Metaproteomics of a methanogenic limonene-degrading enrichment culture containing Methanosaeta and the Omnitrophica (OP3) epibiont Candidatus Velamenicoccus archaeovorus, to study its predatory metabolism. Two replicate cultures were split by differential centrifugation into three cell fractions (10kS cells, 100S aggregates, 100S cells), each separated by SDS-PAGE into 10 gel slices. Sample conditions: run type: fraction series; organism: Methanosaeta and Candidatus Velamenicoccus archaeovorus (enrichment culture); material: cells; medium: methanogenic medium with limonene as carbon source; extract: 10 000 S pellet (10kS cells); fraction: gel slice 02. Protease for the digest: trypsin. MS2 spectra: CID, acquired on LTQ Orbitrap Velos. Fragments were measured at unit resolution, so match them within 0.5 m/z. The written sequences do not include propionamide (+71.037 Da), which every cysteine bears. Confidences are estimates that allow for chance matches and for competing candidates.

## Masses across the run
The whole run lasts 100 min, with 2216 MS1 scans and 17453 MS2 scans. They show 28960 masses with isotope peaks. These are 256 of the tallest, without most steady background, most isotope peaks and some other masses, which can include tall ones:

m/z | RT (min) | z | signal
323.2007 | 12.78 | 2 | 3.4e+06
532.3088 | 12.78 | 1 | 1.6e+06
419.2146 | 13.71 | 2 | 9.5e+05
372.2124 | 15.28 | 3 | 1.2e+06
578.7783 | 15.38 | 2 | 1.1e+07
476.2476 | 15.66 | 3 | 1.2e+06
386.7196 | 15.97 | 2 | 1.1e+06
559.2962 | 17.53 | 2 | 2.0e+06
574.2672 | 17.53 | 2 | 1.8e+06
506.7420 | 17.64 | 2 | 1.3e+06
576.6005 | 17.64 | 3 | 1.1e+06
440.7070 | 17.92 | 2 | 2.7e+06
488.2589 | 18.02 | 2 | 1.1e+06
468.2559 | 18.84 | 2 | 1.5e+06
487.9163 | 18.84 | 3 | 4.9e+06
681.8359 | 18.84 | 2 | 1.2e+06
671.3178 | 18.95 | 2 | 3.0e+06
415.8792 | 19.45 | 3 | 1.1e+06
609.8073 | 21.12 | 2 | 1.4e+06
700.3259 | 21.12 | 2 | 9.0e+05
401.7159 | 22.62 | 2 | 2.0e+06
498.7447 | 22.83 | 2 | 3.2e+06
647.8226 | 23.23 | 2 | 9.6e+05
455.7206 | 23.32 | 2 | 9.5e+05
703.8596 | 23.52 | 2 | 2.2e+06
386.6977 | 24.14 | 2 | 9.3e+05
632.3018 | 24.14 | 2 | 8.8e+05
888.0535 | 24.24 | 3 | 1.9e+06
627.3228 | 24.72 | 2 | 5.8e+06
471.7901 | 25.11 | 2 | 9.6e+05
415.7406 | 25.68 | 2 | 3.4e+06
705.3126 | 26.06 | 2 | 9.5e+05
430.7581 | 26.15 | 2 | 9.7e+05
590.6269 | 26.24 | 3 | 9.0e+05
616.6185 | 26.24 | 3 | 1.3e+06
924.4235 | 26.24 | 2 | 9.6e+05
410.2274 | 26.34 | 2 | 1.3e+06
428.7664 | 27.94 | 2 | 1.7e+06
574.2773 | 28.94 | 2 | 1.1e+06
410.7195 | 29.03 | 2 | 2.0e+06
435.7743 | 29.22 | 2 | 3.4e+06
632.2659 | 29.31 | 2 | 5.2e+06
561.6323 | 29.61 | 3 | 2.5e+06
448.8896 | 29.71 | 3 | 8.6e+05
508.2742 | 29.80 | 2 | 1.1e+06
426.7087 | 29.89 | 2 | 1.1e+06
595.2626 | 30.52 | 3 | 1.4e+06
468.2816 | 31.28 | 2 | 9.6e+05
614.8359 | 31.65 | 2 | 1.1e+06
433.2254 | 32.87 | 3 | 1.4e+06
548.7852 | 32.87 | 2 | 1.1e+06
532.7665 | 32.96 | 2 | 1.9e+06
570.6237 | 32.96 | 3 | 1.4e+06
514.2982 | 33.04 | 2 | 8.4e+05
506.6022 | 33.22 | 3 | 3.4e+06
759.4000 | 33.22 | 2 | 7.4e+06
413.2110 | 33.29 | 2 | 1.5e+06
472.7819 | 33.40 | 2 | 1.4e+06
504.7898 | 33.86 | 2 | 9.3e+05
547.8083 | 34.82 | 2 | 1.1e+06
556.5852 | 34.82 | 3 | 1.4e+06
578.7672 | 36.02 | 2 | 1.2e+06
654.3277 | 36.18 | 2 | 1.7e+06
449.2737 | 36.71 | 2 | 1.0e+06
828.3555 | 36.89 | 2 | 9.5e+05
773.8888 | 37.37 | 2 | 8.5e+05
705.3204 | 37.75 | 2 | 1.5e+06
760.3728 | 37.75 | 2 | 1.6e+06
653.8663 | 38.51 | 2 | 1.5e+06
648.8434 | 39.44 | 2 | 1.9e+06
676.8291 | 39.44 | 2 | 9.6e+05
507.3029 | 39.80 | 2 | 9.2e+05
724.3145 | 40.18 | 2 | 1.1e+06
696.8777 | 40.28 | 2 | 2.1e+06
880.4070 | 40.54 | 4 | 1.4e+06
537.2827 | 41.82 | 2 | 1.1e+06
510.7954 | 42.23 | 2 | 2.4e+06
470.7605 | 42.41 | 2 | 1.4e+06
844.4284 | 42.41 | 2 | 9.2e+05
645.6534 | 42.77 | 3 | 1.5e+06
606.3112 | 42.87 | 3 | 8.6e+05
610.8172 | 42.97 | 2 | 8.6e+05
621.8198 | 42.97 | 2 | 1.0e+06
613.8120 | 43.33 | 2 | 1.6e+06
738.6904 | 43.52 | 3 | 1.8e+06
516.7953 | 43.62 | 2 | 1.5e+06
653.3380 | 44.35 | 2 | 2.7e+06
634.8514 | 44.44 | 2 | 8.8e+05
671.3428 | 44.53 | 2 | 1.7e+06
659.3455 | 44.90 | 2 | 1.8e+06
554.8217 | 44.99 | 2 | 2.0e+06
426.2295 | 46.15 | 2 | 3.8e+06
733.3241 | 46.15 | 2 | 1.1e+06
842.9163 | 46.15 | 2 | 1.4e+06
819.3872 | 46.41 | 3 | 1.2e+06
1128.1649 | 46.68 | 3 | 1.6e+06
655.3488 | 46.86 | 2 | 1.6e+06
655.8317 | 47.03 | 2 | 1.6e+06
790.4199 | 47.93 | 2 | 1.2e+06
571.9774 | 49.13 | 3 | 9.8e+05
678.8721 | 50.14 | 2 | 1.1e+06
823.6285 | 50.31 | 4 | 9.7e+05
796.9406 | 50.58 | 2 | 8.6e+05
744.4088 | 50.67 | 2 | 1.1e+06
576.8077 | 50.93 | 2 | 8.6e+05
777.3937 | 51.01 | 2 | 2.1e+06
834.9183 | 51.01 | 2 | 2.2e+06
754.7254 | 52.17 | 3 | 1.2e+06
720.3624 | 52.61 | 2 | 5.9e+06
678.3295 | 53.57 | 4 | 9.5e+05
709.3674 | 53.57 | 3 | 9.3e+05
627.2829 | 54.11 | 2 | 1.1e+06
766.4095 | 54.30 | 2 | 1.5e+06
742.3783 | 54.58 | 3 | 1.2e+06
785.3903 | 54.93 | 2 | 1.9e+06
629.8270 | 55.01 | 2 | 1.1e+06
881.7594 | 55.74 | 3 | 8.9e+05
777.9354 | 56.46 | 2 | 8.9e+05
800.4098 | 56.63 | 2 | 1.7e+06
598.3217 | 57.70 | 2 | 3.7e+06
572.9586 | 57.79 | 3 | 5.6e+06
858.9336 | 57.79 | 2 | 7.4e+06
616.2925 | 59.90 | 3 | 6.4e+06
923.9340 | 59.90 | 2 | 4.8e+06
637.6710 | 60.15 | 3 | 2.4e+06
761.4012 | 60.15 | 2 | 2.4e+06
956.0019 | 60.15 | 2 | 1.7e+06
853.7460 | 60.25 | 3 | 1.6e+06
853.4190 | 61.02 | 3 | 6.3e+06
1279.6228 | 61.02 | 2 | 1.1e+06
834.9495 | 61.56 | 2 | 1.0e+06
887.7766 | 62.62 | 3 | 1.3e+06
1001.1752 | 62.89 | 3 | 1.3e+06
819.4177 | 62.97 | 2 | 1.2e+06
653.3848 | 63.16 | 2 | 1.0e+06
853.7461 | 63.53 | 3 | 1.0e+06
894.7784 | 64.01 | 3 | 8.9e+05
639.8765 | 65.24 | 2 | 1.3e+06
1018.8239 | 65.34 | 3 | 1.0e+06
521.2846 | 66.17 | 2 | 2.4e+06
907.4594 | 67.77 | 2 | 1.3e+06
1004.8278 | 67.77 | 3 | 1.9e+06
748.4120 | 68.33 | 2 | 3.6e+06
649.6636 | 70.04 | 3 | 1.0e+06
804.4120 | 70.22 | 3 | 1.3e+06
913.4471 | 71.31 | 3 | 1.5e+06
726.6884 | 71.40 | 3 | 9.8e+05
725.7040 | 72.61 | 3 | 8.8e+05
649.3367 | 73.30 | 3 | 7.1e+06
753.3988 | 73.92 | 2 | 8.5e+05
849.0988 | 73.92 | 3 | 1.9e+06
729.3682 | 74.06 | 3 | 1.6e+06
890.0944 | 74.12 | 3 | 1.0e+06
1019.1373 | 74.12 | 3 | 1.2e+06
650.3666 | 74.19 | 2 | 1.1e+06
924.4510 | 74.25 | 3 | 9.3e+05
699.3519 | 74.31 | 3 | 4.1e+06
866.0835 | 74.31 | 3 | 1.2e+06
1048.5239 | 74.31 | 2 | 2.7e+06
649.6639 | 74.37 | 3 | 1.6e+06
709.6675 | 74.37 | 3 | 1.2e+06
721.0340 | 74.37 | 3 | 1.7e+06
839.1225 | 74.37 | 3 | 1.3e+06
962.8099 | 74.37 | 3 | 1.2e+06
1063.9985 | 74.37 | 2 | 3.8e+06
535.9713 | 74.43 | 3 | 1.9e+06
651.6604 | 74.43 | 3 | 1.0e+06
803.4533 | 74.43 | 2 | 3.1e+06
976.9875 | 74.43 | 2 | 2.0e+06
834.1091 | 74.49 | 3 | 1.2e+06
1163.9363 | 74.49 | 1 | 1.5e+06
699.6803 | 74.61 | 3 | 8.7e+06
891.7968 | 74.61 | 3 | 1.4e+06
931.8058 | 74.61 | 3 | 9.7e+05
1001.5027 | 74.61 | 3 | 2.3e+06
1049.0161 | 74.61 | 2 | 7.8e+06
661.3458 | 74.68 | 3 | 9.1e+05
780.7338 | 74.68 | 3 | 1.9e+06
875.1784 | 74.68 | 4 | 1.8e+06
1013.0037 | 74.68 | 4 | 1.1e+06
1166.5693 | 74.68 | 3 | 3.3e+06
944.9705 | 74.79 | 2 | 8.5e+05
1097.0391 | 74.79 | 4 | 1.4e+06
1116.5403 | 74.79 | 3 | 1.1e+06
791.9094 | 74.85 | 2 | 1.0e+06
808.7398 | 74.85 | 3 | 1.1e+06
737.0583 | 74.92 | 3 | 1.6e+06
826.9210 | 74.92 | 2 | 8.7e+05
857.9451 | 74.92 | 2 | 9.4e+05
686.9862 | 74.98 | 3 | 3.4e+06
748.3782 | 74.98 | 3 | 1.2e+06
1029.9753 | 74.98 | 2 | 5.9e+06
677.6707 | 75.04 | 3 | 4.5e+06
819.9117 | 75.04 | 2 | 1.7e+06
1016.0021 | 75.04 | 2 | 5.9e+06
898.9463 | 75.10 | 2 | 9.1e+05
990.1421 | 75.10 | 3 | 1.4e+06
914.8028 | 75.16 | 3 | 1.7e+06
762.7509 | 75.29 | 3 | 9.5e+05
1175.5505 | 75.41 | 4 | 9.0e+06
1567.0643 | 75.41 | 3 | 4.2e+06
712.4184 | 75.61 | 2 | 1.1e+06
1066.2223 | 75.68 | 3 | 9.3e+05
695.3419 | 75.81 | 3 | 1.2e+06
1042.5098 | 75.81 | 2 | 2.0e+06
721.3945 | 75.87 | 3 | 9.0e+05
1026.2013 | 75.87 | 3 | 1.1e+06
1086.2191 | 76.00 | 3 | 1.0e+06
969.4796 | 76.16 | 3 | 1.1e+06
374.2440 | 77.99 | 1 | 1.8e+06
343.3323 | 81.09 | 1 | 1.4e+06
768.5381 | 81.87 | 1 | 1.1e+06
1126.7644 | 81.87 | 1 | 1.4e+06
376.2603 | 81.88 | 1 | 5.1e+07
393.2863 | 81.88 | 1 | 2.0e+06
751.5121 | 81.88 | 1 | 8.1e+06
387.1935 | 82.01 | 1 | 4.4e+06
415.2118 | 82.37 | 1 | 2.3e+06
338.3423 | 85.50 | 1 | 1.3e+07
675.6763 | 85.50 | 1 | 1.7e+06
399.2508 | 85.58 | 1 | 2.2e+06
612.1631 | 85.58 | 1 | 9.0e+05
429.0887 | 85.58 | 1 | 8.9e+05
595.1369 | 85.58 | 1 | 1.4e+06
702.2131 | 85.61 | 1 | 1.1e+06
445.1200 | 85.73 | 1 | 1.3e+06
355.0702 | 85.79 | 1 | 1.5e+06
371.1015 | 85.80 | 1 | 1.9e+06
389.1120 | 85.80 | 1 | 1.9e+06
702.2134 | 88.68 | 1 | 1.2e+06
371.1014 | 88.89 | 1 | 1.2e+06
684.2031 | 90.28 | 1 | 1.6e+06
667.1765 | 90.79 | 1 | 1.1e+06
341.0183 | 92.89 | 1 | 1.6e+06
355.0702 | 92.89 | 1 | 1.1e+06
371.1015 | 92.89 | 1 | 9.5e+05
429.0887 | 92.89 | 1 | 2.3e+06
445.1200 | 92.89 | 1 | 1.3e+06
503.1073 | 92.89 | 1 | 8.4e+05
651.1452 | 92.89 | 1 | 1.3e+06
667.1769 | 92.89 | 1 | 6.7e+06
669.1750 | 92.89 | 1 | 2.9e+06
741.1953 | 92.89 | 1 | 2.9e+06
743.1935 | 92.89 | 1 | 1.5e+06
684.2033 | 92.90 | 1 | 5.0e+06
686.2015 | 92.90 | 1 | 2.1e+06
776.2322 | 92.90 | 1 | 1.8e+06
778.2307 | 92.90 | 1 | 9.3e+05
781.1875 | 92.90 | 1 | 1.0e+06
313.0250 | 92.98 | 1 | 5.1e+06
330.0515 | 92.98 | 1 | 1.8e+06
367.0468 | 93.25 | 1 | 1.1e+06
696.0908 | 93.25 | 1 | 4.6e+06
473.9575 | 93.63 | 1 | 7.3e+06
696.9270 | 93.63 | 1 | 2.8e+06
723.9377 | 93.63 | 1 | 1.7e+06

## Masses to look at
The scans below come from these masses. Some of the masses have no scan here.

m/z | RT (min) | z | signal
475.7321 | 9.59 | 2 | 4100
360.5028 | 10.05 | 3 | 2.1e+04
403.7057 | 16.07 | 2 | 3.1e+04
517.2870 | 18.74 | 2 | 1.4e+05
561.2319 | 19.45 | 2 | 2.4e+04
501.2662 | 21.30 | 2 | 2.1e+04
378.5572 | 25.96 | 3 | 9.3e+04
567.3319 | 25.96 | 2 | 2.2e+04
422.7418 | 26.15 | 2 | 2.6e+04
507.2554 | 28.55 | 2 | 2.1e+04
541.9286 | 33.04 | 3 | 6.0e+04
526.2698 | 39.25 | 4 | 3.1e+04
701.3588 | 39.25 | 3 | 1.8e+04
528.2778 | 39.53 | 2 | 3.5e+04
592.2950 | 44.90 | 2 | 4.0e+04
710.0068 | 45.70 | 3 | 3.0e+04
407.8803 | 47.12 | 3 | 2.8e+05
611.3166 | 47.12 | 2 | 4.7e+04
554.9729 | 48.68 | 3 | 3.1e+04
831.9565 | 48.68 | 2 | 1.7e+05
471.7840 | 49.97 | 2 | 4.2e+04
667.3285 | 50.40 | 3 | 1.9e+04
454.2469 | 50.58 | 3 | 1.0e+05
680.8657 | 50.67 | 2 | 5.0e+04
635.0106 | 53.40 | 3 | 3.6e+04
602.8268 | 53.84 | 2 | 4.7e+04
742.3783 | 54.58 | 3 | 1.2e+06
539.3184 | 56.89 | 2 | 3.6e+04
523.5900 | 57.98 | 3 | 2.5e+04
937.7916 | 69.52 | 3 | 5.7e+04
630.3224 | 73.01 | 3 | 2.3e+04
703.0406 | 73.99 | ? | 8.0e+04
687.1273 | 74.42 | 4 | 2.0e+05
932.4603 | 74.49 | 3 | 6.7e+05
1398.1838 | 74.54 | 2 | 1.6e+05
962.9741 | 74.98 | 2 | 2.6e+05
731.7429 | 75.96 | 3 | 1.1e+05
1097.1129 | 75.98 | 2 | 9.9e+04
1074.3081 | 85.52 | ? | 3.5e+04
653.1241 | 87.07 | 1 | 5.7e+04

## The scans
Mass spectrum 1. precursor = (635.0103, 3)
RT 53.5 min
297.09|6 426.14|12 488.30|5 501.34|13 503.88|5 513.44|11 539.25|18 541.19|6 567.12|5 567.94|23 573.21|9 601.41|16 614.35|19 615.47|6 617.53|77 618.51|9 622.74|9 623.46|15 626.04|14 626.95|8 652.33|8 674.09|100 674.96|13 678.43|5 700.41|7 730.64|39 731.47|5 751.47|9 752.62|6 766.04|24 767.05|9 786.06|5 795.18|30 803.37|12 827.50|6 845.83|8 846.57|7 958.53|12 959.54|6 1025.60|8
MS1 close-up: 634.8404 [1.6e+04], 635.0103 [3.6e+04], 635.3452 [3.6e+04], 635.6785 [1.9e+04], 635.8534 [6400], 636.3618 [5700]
Proposed peptide: EGQELLVQVTKEPFGTK
Reliability: high
Also possible: none
What each peak is: y6 678.43, y9++ 503.88, y10++ 567.94, y11++ 617.53, y12++ 674.09, y13++ 730.64, y14++ 795.18, y15+++ 573.21, y14-H2O++ 786.06, b3-H2O 297.09, b4-H2O 426.14, b5-H2O 539.25, b6-H2O 652.33, b7-H2O 751.47

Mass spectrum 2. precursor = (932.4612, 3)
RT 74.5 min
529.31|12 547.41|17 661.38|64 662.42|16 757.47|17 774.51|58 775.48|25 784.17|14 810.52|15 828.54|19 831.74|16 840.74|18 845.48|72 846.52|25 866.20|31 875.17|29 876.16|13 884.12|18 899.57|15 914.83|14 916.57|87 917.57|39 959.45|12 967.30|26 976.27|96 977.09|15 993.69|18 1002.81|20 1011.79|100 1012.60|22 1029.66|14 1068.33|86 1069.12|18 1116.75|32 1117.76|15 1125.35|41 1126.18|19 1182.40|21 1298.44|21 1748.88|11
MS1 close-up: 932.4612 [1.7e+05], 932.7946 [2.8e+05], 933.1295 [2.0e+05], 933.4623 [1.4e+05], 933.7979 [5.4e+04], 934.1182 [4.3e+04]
Proposed peptide: TVTSGTPLAMEEGYELSIAAIDIDGNK
Reliability: high
Also possible: none
What each peak is: y6 661.38, y7 774.51, y8 845.48, y9 916.57, y10 1029.66, y11 1116.75, y21++ 1125.35, y25++ 1298.44, b6 547.41, b8 757.47, b9 828.54, b10 959.45, b15++ 784.17, b16++ 840.74, b17++ 884.12, b19++ 976.27, b20++ 1011.79, b21++ 1068.33, b23++ 1182.40, y9-NH3 899.57, b9-H2O 810.52, b16-H2O++ 831.74, b17-H2O 1748.88, b17-H2O++ 875.17, b19-H2O++ 967.30, b20-H2O++ 1002.81, b6-H2O or y5-NH3 529.31, y6 isotope 662.42, y7 isotope 775.48, y8 isotope 846.52, y9 isotope 917.57, y11 isotope 1117.76

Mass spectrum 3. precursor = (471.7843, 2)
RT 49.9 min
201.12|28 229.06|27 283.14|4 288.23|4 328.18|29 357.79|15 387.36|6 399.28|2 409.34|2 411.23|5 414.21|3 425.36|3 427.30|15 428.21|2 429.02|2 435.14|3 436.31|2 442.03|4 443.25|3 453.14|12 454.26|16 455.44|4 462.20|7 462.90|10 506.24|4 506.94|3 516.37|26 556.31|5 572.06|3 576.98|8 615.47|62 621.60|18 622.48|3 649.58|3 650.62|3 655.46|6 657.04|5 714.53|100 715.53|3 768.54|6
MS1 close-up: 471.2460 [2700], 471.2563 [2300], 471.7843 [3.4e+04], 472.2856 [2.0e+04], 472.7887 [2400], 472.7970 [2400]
Proposed peptide: DIVVEVLR
Reliability: very high
Also possible: none
What each peak is: y2 288.23, y3 387.36, y4 516.37, y5 615.47, y6 714.53, y6++ 357.79, b2 229.06, b3 328.18, b4 427.30, b5 556.31, b6 655.46, b7 768.54, b4-H2O 409.34, a2 201.12, a4 399.28, prec-H2O++ 462.90, b4 isotope 428.21, y6 isotope 715.53

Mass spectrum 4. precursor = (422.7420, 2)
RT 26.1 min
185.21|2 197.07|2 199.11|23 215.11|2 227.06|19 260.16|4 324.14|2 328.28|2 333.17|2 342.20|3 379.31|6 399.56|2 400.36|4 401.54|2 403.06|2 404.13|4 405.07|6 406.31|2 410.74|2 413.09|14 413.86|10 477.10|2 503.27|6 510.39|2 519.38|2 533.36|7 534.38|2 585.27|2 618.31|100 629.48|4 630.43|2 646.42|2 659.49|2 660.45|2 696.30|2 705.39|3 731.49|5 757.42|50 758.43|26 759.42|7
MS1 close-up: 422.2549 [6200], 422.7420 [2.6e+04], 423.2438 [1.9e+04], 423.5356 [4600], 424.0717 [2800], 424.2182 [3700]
Proposed peptide: LIDGGELK
Reliability: very high
Also possible: none
What each peak is: y2 260.16, y5 503.27, y6 618.31, y7 731.49, b2 227.06, b3 342.20, b6 585.27, b3-H2O 324.14, a2 199.11

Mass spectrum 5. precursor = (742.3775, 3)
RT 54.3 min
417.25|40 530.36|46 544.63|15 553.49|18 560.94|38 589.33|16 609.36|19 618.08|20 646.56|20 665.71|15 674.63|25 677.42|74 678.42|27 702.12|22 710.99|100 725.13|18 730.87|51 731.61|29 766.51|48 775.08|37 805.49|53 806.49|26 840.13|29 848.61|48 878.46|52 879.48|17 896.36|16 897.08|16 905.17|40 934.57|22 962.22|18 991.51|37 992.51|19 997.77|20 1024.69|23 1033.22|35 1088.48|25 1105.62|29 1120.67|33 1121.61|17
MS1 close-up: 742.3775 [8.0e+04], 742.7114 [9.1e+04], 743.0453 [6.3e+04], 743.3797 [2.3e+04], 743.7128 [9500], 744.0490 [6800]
Proposed peptide: unidentified

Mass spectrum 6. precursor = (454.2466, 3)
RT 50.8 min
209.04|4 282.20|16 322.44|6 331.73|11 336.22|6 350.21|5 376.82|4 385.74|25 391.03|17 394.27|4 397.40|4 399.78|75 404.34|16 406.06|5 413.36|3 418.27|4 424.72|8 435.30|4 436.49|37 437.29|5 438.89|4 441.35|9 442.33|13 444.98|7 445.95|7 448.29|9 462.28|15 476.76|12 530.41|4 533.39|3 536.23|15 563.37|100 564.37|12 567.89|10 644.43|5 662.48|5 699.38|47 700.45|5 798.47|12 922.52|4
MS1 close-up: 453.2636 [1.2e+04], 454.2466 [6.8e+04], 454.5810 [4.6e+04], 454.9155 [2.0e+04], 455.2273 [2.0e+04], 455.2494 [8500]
Proposed peptide: AHLVDYVTAFPK
Reliability: very high
Also possible: none
What each peak is: y4 462.28, y5 563.37, y5++ 282.20, y6 662.48, y6++ 331.73, y7++ 413.36, b2 209.04, b5 536.23, b6 699.38, b6++ 350.21, b7 798.47, b7++ 399.78, y6-H2O 644.43, y8-H2O 922.52, y10-H2O++ 567.89, b8-H2O++ 441.35, b9-H2O++ 476.76, prec-H2O+++ 448.29, y5 isotope 564.37, b6 isotope 700.45

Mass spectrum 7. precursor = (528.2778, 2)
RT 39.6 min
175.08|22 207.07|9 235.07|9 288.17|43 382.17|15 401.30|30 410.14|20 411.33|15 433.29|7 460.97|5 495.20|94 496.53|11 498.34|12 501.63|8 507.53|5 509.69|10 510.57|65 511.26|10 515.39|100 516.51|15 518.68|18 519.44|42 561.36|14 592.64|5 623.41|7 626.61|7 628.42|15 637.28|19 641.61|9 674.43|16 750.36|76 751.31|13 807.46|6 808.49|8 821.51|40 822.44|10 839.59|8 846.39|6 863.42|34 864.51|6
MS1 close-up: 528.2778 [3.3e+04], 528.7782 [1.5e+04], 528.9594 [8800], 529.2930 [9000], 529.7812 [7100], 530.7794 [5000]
Proposed peptide: SFFLQQASK
Reliability: very high
Also possible: none
What each peak is: y4 433.29, y5 561.36, y6 674.43, y7 821.51, b2 235.07, b3 382.17, b4 495.20, b5 623.41, b7 822.44, y3-NH3 288.17, a2 207.07, prec-H2O++ 519.44

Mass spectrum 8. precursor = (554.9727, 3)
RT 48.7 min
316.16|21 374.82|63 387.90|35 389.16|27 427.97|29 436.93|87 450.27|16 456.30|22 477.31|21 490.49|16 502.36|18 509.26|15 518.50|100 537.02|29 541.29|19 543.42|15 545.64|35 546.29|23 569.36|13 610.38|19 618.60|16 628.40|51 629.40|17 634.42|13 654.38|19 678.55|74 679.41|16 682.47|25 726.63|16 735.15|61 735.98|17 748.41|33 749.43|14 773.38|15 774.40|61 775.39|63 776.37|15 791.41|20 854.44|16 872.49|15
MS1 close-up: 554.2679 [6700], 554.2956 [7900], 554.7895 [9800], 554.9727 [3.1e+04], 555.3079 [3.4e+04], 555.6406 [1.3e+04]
Proposed peptide: ISQVTVYPDSALITR
Reliability: high
Also possible: none
What each peak is: y3 389.16, y8 872.49, y8++ 436.93, y9++ 518.50, y11++ 618.60, b6 628.40, b7 791.41, b10++ 545.64, b6-H2O 610.38, b7-H2O 773.38, y4 or b9++ 502.36, y7 or y14++ 775.39, b6 isotope 629.40

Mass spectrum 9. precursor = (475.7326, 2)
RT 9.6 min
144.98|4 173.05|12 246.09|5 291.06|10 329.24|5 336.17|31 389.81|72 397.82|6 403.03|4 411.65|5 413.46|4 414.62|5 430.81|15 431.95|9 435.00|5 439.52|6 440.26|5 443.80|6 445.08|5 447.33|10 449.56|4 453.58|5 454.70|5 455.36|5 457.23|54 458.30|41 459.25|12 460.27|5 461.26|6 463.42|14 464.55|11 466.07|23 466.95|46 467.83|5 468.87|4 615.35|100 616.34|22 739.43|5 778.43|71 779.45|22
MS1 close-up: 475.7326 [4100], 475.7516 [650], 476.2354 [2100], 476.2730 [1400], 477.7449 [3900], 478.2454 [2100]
Proposed peptide: TAYPQGGEK
Reliability: very low
Also possible: none
What each peak is: y6 615.35, y7 778.43, y7++ 389.81, b2 173.05, b3 336.17, prec-H2O++ 466.95, y6 isotope 616.34, y7 isotope 779.45

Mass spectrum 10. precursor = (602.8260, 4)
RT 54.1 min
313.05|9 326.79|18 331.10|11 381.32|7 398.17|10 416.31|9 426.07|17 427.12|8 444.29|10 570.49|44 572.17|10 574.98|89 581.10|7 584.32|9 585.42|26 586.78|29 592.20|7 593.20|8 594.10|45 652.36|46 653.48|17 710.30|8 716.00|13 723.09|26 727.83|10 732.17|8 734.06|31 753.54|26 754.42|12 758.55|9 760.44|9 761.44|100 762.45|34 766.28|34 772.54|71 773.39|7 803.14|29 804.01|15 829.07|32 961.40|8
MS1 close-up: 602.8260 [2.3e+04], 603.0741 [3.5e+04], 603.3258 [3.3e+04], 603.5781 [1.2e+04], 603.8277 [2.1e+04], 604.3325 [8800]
Proposed peptide: unknown

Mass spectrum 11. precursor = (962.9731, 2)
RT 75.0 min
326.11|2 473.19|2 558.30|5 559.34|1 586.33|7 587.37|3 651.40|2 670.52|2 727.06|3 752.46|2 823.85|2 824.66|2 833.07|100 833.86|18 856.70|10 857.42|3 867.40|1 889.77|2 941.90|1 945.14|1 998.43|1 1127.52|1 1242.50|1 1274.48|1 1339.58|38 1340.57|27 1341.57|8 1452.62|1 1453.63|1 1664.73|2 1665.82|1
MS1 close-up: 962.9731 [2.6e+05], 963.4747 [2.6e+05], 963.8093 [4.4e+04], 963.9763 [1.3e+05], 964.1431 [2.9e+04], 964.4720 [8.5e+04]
Proposed peptide: FLPDIPDEMDTPFIFK
Reliability: very high
Also possible: none
What each peak is: y5 651.40, y6 752.46, y7 867.40, y11 1339.58, y12++ 727.06, y14++ 833.07, b4 473.19, b5 586.33, b11 1274.48, y14-H2O++ 823.85, a5 558.30, b5 isotope 587.37, y11 isotope 1340.57

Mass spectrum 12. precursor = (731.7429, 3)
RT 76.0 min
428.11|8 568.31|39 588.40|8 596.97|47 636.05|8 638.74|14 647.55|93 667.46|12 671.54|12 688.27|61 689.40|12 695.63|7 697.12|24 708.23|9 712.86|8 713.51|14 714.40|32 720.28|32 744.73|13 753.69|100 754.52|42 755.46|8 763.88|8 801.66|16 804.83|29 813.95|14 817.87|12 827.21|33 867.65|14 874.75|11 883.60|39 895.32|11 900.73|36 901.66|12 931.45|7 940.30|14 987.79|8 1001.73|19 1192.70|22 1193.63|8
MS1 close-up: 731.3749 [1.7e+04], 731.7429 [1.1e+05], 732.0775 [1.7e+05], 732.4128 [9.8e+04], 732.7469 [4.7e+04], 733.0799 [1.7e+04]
Proposed peptide: SNLILFIVTPDILSVYETR
Reliability: very high
Also possible: none
What each peak is: y4 568.31, y5 667.46, y7 867.65, y10 1192.70, y10++ 596.97, y11++ 647.55, y12++ 697.12, y13++ 753.69, y14++ 827.21, y15++ 883.60, y16++ 940.30, b4 428.11, b7 801.66, b8 900.73, b9 1001.73, b13++ 720.28, b14++ 763.88, b15++ 813.95, b16++ 895.32, y13-H2O++ 744.73, y15-H2O++ 874.75, y17-H2O++ 987.79, b6-NH3 671.54, b15-H2O++ 804.83, b8 isotope 901.66, y10 isotope 1193.63

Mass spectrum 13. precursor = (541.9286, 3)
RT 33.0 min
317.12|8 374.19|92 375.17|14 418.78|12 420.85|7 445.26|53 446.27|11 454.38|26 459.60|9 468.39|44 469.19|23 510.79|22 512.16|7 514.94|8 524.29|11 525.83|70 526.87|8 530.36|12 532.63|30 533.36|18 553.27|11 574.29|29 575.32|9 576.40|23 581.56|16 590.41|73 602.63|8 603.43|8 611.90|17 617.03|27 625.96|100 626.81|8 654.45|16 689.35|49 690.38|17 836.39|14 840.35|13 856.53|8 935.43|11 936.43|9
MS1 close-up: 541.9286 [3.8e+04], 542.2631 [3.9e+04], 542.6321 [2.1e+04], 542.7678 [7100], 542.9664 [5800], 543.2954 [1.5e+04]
Proposed peptide: ADIGHDINVDEAGAAR
Reliability: high
Also possible: none
What each peak is: y3 317.12, y4 374.19, y5 445.26, y6 574.29, y7 689.35, b8 836.39, b8++ 418.78, b9 935.43, b9++ 468.39, b10++ 525.83, b11++ 590.41, b12++ 625.96, b13++ 654.45, y4 isotope 375.17, y5 isotope 446.27, y6 isotope 575.32, y7 isotope 690.38

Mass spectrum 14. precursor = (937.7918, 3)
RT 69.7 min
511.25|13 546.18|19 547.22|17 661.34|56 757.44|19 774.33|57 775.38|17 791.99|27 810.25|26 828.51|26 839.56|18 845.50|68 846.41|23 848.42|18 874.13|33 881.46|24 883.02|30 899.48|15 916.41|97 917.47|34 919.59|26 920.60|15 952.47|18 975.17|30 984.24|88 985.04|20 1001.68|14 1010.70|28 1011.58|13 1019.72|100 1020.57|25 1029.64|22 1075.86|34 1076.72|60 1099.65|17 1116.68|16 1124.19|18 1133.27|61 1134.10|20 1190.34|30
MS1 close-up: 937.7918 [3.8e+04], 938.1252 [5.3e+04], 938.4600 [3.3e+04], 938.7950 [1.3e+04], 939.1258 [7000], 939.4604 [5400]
Relative to scan 2, the neutral mass is about 15.99 Da heavier. Recurring here: scan 2's b8, b9, y6, y7, y8, y9, y10 and y11. Moved by the same mass, divided by the ion's charge: scan 2's b15++ to 791.99, b16++ to 848.42, b19++ to 984.24, b20++ to 1019.72, b23++ to 1190.34.
Proposed peptide: TVTSGTPLAM[Oxidation]EEGYELSIAAIDIDGNK
Reliability: high
Also possible: none
What each peak is: y5 546.18, y6 661.34, y7 774.33, y8 845.50, y9 916.41, y10 1029.64, y11 1116.68, y21++ 1133.27, b8 757.44, b9 828.51, b15++ 791.99, b16++ 848.42, b19++ 984.24, b20++ 1019.72, b23++ 1190.34, y9-NH3 899.48, y11-NH3 1099.65, b16-H2O++ 839.56, b17-H2O++ 883.02, b19-H2O++ 975.17, b20-H2O++ 1010.70, y7 isotope 775.38, y8 isotope 846.41, y9 isotope 917.47

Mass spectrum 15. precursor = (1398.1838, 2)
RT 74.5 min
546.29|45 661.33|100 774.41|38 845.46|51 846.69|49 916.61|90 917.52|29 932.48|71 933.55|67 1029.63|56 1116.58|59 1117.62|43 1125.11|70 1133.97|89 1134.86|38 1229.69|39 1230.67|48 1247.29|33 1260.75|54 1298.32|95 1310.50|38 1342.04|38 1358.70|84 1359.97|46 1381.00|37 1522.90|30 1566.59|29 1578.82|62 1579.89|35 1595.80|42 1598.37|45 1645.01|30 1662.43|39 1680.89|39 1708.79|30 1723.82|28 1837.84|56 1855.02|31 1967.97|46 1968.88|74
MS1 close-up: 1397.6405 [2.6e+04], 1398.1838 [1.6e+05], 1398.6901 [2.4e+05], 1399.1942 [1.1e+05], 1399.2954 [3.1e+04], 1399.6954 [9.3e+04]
The same neutral mass as scan 2, at another charge and at about the same time. Recurring here: that scan's y6, y7, y8, y9, y10, y11, y21++ and y25++.
Proposed peptide: TVTSGTPLAMEEGYELSIAAIDIDGNK
Reliability: very high
Also possible: none
What each peak is: y5 546.29, y6 661.33, y7 774.41, y8 845.46, y9 916.61, y10 1029.63, y11 1116.58, y12 1229.69, y13 1358.70, y15 1578.82, y18 1967.97, y21++ 1125.11, y25++ 1298.32, b15 1566.59, y9 isotope 917.52, y11 isotope 1117.62, y15 isotope 1579.89

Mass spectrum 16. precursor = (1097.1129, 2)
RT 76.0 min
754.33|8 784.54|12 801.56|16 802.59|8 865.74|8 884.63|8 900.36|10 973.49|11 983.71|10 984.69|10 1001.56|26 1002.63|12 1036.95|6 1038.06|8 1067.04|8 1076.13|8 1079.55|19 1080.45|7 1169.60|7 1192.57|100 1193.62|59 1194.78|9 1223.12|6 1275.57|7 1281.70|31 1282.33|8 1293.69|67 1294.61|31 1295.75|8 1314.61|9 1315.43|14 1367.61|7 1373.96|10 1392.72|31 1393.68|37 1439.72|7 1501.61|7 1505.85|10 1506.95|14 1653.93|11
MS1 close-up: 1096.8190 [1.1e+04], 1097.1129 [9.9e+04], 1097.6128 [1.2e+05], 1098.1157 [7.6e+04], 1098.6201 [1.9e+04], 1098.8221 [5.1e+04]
Same neutral mass as scan 12, at another charge and at about the same time. Shared peaks include scan 12's b7, b9 and y10.
Proposed peptide: SNLILFIVTPDILSVYETR
Reliability: high
Also possible: none
What each peak is: y6 754.33, y10 1192.57, y11 1293.69, y12 1392.72, y13 1505.85, b7 801.56, b9 1001.56, b13 1439.72, y11-H2O 1275.57, b7-NH3 784.54, b9-H2O 983.71, b7 isotope 802.59, b9 isotope 1002.63, y10 isotope 1193.62, y11 isotope 1294.61

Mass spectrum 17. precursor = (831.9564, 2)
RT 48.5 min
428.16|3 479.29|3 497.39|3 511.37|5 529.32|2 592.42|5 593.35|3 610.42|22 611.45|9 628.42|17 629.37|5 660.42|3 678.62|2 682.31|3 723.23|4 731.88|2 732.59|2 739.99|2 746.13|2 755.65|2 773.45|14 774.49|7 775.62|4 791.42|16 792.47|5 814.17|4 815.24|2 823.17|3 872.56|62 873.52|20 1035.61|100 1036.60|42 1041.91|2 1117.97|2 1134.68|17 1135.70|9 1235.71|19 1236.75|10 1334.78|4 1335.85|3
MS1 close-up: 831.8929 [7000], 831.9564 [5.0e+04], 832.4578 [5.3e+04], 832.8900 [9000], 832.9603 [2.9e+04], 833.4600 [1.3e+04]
Same neutral mass as scan 8, at another charge and at about the same time. Shared peaks include that scan's b6, b7 and y8.
Proposed peptide: ISQVTVYPDSALITR
Reliability: very high
Also possible: none
What each peak is: y6 660.42, y8 872.56, y9 1035.61, y10 1134.68, y11 1235.71, y12 1334.78, y13++ 731.88, b5 529.32, b6 628.42, b7 791.42, b5-H2O 511.37, b6-H2O 610.42, b7-H2O 773.45, prec-H2O++ 823.17, b6 isotope 629.37, b7 isotope 792.47, y8 isotope 873.52, y9 isotope 1036.60, y10 isotope 1135.70, y11 isotope 1236.75, y12 isotope 1335.85

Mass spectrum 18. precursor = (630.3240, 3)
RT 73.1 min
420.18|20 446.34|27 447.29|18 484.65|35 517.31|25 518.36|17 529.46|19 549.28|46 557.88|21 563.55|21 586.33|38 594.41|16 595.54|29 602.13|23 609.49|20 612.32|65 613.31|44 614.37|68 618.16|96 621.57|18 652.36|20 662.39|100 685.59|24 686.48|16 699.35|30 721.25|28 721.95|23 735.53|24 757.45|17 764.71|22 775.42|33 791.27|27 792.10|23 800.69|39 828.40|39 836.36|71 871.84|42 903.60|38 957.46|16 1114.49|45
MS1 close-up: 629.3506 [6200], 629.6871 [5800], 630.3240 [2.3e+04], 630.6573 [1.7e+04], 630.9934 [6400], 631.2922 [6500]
Proposed peptide: LEDEVLESAQILEMAAK
Reliability: very high
Also possible: none
What each peak is: y4 420.18, y5 549.28, y6 662.39, y7 775.42, y8 903.60, y12++ 652.36, b5 586.33, b6 699.35, b7 828.40, b10 1114.49, b10++ 557.88, b11++ 614.37, b13++ 735.53, b14++ 800.69, b15++ 836.36, b16++ 871.84, y7-H2O or y14-H2O++ 757.45

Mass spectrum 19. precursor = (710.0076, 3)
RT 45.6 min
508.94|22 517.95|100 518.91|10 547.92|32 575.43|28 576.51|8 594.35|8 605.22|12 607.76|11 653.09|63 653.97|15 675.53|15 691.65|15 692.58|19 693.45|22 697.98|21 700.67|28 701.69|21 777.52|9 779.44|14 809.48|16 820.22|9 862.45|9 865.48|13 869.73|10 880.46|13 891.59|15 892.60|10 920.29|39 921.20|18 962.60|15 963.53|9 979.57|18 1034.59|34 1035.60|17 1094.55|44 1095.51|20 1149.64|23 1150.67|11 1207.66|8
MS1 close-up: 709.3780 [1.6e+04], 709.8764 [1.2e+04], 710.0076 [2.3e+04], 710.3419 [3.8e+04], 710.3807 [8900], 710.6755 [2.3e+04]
Proposed peptide: TDKYGDVTVDPQTMETSIK
Reliability: high
Also possible: none
What each peak is: y7 809.48, y9 1034.59, y9++ 517.95, y10 1149.64, y10++ 575.43, y12++ 675.53, b7 779.44, b8 880.46, b9 979.57, b10 1094.55, b10++ 547.92, b16++ 891.59, y9-H2O++ 508.94, b8-H2O 862.45, y9 isotope 1035.60, b10 isotope 1095.51, y10 isotope 1150.67

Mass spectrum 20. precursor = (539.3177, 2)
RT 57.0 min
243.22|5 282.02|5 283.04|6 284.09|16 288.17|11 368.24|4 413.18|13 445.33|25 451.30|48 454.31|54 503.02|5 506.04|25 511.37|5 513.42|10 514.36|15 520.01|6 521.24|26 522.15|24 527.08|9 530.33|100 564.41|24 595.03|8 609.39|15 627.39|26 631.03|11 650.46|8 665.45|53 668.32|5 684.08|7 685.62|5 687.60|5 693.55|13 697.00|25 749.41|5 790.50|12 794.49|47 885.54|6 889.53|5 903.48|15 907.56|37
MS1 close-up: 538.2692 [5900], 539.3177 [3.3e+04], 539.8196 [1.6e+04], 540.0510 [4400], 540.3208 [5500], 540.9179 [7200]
Proposed peptide: GILETIYIR
Reliability: very high
Also possible: none
What each peak is: y2 288.17, y3 451.30, y4 564.41, y5 665.45, y6 794.49, y7 907.56, y7++ 454.31, b3 284.09, b4 413.18, b5 514.36, b6 627.39, b7 790.50, b8 903.48, y7-H2O 889.53, y7-H2O++ 445.33, b6-H2O 609.39, b8-H2O 885.54, prec-H2O++ 530.33

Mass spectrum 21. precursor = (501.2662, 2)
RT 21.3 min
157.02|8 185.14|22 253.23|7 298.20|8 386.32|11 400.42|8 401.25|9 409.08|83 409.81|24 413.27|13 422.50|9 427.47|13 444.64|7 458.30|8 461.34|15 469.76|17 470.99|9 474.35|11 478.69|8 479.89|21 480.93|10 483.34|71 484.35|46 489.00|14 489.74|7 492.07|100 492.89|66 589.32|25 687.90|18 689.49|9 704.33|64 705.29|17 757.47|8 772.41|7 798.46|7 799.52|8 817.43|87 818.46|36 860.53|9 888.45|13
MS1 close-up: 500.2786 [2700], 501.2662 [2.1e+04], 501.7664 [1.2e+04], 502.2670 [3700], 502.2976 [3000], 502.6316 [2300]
Proposed peptide: LAIDQEGAGK
Reliability: very high
Also possible: none
What each peak is: y5 461.34, y6 589.32, y7 704.33, y8 817.43, y8++ 409.08, y9 888.45, y9++ 444.64, b2 185.14, b3 298.20, b4 413.27, b8 798.46, a2 157.02, prec-H2O++ 492.07, y7 isotope 705.29, y8 isotope 818.46

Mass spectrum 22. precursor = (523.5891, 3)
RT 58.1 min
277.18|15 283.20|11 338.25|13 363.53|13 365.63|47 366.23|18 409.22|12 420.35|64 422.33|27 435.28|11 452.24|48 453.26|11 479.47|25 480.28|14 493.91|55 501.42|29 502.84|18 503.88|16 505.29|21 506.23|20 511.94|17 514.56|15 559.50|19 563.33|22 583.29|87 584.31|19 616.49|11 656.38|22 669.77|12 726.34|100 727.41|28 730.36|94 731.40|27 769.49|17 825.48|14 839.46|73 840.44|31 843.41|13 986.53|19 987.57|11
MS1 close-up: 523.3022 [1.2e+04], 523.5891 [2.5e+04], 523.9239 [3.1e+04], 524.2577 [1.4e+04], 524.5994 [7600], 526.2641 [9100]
Proposed peptide: KGDYVYLFMNYR
Reliability: very high
Also possible: none
What each peak is: y2 338.25, y3 452.24, y4 583.29, y5 730.36, y5++ 365.63, y6 843.41, y6++ 422.33, b5 563.33, b6 726.34, b7 839.46, b7++ 420.35, b8 986.53, b8++ 493.91, b9++ 559.50, b10++ 616.49, b3-H2O 283.20, y3 isotope 453.26, y4 isotope 584.31, b6 isotope 727.41, y5 isotope 731.40, b7 isotope 840.44, b8 isotope 987.57

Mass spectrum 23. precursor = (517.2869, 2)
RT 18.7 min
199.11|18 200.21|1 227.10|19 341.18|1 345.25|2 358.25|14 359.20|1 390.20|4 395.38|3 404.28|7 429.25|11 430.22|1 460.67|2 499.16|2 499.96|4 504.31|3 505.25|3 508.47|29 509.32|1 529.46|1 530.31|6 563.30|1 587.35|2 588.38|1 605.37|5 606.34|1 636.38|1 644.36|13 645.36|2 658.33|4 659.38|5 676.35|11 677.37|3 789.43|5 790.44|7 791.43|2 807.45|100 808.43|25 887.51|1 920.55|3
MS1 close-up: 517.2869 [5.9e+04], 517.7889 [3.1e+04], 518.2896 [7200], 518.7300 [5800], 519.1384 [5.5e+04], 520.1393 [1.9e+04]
Proposed peptide: IIYNTAPNK
Reliability: very high
Also possible: none
What each peak is: y3 358.25, y4 429.25, y5 530.31, y6 644.36, y7 807.45, y7++ 404.28, y8 920.55, b2 227.10, b3 390.20, b4 504.31, b5 605.37, b6 676.35, b8 887.51, y7-H2O 789.43, y7-NH3 790.44, y7-H2O++ 395.38, b5-H2O 587.35, b6-H2O 658.33, b6-NH3 659.38, a2 199.11, prec-H2O++ 508.47, y3 isotope 359.20, y4 isotope 430.22, b5 isotope 606.34, y6 isotope 645.36, b6 isotope 677.37, y7-NH3 isotope 791.43, y7 isotope 808.43

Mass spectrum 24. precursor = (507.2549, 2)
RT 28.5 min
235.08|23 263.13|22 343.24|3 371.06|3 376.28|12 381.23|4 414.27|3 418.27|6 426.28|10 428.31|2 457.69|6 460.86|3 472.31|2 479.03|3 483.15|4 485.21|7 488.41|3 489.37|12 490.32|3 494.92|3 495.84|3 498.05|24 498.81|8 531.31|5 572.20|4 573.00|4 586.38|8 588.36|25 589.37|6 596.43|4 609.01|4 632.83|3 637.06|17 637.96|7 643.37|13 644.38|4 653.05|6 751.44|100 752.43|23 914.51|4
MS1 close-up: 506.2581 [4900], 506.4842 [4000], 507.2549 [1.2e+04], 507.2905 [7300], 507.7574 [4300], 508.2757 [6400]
Proposed peptide: VYYGLNER
Reliability: very high
Also possible: none
What each peak is: y3 418.27, y4 531.31, y5 588.36, y6 751.44, y6++ 376.28, y7 914.51, b2 263.13, b3 426.28, b4 483.15, b5 596.43, a2 235.08, y5 isotope 589.37, y6 isotope 752.43

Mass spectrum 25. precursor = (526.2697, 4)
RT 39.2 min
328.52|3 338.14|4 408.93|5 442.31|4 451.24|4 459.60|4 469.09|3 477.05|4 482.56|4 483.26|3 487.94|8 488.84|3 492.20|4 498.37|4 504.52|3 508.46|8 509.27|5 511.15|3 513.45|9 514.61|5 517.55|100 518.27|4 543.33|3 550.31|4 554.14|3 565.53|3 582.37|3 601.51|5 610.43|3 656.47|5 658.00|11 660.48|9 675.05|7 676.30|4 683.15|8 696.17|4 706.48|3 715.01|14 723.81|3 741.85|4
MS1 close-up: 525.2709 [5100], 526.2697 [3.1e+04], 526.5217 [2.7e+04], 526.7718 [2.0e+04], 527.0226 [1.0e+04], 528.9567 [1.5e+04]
Proposed peptide: ERGVTINIAHVEYQTDTR
Reliability: high
Also possible: none
What each peak is: y4 492.20, b5 543.33, b6 656.47, b12++ 660.48, y11-H2O++ 658.00, y12-H2O++ 715.01

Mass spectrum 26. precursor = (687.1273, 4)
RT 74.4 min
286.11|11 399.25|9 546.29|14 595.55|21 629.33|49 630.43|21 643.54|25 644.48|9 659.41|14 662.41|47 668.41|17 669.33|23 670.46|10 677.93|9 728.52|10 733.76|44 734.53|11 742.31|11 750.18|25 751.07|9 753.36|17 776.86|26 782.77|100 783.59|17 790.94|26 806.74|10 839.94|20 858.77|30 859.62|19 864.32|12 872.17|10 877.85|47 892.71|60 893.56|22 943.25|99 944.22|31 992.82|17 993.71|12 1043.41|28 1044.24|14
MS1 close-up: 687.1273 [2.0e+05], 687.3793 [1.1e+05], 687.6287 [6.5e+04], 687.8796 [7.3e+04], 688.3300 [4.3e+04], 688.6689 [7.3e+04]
Proposed peptide: IGDIFLTVTGDINVIRPEHFLVM[Oxidation]K selected as M+2
Reliability: high
Also possible: none
What each peak is: y10++ 643.54, y12++ 750.18, y13++ 806.74, y15++ 892.71, y15+++ 595.55, y16++ 943.25, y16+++ 629.33, y17++ 992.82, y17+++ 662.41, y18++ 1043.41, y19+++ 733.76, y20+++ 782.77, y22+++ 858.77, y23+++ 877.85, b3 286.11, b4 399.25, b5 546.29, b6 659.41, b7-H2O 742.31, y14++ or b16++ 864.32

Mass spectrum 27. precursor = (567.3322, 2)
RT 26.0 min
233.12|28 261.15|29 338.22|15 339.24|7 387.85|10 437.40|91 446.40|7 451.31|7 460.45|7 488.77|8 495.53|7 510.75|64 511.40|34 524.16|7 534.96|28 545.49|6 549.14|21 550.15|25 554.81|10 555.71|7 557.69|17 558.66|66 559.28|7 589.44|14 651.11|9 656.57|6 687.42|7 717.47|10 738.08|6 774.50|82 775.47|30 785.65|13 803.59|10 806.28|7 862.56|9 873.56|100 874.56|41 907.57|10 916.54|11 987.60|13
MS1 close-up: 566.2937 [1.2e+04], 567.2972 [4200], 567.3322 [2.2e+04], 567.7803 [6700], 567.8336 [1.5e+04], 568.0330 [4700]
Proposed peptide: IFVGKEEIAK
Reliability: very high
Also possible: none
What each peak is: y4 460.45, y5 589.44, y6 717.47, y7 774.50, y7++ 387.85, y8 873.56, y8++ 437.40, y9++ 510.75, b2 261.15, b5 545.49, b7 803.59, b8 916.54, b9 987.60, b6-H2O 656.57, a2 233.12, prec-H2O++ 558.66, y7 isotope 775.47, y8 isotope 874.56

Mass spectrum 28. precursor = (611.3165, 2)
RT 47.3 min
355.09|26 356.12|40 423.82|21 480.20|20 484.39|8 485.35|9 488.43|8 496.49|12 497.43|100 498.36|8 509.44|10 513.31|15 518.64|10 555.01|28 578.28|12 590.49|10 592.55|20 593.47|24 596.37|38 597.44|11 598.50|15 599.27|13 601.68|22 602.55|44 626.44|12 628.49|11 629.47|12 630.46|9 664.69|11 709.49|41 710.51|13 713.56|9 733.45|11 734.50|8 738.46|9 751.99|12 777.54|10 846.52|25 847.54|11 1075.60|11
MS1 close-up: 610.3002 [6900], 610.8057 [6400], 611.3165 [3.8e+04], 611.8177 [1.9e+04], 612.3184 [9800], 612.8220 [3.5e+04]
Proposed peptide: IDFHLSSFQK
Reliability: very high
Also possible: none
What each peak is: y4 509.44, y5 596.37, y6 709.49, y7 846.52, y7++ 423.82, y8++ 497.43, y9++ 555.01, b4 513.31, b5 626.44, b6 713.56, b9 1075.60, a4 485.35, prec-H2O++ 602.55, y5 isotope 597.44, y6 isotope 710.51, y7 isotope 847.54

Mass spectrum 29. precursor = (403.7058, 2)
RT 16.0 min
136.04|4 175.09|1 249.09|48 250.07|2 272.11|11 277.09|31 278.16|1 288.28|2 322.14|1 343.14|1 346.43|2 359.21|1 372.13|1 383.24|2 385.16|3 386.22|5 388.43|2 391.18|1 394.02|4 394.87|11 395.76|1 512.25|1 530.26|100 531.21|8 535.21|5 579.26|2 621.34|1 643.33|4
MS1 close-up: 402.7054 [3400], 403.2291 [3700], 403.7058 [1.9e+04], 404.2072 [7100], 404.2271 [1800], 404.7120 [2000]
Proposed peptide: unassigned

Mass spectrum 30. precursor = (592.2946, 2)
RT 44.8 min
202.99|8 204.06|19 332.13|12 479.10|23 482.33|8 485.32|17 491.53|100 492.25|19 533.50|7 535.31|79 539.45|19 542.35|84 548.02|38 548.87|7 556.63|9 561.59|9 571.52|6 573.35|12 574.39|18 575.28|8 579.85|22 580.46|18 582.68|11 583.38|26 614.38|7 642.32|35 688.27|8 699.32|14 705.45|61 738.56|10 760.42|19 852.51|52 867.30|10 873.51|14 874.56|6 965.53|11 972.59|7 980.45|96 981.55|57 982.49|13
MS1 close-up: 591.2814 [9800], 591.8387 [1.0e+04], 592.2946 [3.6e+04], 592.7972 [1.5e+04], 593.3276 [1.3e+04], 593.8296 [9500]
Proposed peptide: AMEFYGPAIGK
Reliability: very high
Also possible: none
What each peak is: y2 204.06, y5 485.32, y6 542.35, y7 705.45, y8 852.51, y9 981.55, y9++ 491.53, b2 202.99, b3 332.13, b4 479.10, b5 642.32, b6 699.32, b8 867.30, b9 980.45, y7-NH3 688.27, y9-H2O++ 482.33, a5 614.38, prec-H2O++ 583.38, y9 isotope 982.49

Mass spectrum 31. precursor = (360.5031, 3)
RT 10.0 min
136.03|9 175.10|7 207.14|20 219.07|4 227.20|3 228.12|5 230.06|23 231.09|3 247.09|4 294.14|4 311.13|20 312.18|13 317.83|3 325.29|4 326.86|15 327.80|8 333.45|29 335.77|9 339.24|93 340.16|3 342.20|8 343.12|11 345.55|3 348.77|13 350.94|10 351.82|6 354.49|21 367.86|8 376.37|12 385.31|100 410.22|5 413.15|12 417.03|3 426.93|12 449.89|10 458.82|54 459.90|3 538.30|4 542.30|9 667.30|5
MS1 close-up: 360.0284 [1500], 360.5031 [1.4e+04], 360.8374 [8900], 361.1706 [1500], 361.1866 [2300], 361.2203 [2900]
Proposed peptide: YM[Oxidation]VQETHR
Reliability: very high
Also possible: none
What each peak is: y1 175.10, y2 312.18, y3 413.15, y3++ 207.14, y4 542.30, y5++ 335.77, y6++ 385.31, y7++ 458.82, b2 311.13, b3 410.22, b4 538.30, b5 667.30, y2-H2O 294.14, y5-H2O++ 326.86, y7-H2O++ 449.89, b5-H2O++ 325.29, prec-H2O+++ 354.49, imm Y 136.03

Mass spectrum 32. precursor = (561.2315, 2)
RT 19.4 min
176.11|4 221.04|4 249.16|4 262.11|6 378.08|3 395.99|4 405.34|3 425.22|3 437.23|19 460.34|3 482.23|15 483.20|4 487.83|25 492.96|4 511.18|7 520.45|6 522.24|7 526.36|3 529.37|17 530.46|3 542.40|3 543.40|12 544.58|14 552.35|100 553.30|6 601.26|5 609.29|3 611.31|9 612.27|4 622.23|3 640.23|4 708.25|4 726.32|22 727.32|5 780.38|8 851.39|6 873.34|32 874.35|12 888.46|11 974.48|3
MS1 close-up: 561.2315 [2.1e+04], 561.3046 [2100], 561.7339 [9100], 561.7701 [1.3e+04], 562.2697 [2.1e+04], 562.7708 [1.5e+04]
Proposed peptide: FTM[Oxidation]DEGYSR
Reliability: very high
Also possible: none
What each peak is: y2 262.11, y3 425.22, y4 482.23, y5 611.31, y6 726.32, y7 873.34, y7++ 437.23, y8 974.48, y8++ 487.83, b2 249.16, b4 511.18, b5 640.23, y6-H2O 708.25, b3-H2O 378.08, b5-H2O 622.23, a2 221.04, prec-H2O++ 552.35, y6 isotope 727.32, y7 isotope 874.35

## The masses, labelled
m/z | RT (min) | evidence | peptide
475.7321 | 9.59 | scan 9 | TAYPQGGEK (only a guess)
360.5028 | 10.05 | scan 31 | YM[Oxidation]VQETHR
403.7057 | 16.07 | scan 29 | no label
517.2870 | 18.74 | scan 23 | IIYNTAPNK
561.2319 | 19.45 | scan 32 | FTM[Oxidation]DEGYSR
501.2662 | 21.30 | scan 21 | LAIDQEGAGK
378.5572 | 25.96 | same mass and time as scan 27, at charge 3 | IFVGKEEIAK
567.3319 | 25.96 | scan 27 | IFVGKEEIAK
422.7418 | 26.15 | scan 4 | LIDGGELK
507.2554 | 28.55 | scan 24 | VYYGLNER
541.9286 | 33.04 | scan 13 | ADIGHDINVDEAGAAR
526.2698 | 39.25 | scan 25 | ERGVTINIAHVEYQTDTR
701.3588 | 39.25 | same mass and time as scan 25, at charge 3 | ERGVTINIAHVEYQTDTR
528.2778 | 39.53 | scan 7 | SFFLQQASK
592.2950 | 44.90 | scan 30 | AMEFYGPAIGK
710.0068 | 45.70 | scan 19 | TDKYGDVTVDPQTMETSIK
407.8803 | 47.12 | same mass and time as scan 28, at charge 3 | IDFHLSSFQK
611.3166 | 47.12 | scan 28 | IDFHLSSFQK
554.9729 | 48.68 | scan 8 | ISQVTVYPDSALITR
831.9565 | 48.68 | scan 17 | ISQVTVYPDSALITR
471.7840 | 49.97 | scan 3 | DIVVEVLR
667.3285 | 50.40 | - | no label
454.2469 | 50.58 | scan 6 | AHLVDYVTAFPK
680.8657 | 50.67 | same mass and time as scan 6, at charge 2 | AHLVDYVTAFPK
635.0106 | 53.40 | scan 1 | EGQELLVQVTKEPFGTK
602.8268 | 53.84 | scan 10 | no label
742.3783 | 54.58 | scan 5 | no label
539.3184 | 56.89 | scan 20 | GILETIYIR
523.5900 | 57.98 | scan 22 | KGDYVYLFMNYR
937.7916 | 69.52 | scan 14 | TVTSGTPLAM[Oxidation]EEGYELSIAAIDIDGNK
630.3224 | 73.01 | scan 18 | LEDEVLESAQILEMAAK
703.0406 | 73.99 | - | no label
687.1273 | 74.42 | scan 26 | IGDIFLTVTGDINVIRPEHFLVM[Oxidation]K selected as M+2
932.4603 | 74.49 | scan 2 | TVTSGTPLAMEEGYELSIAAIDIDGNK
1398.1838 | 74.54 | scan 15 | TVTSGTPLAMEEGYELSIAAIDIDGNK
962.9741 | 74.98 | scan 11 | FLPDIPDEMDTPFIFK
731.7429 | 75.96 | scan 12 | SNLILFIVTPDILSVYETR
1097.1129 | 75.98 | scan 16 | SNLILFIVTPDILSVYETR
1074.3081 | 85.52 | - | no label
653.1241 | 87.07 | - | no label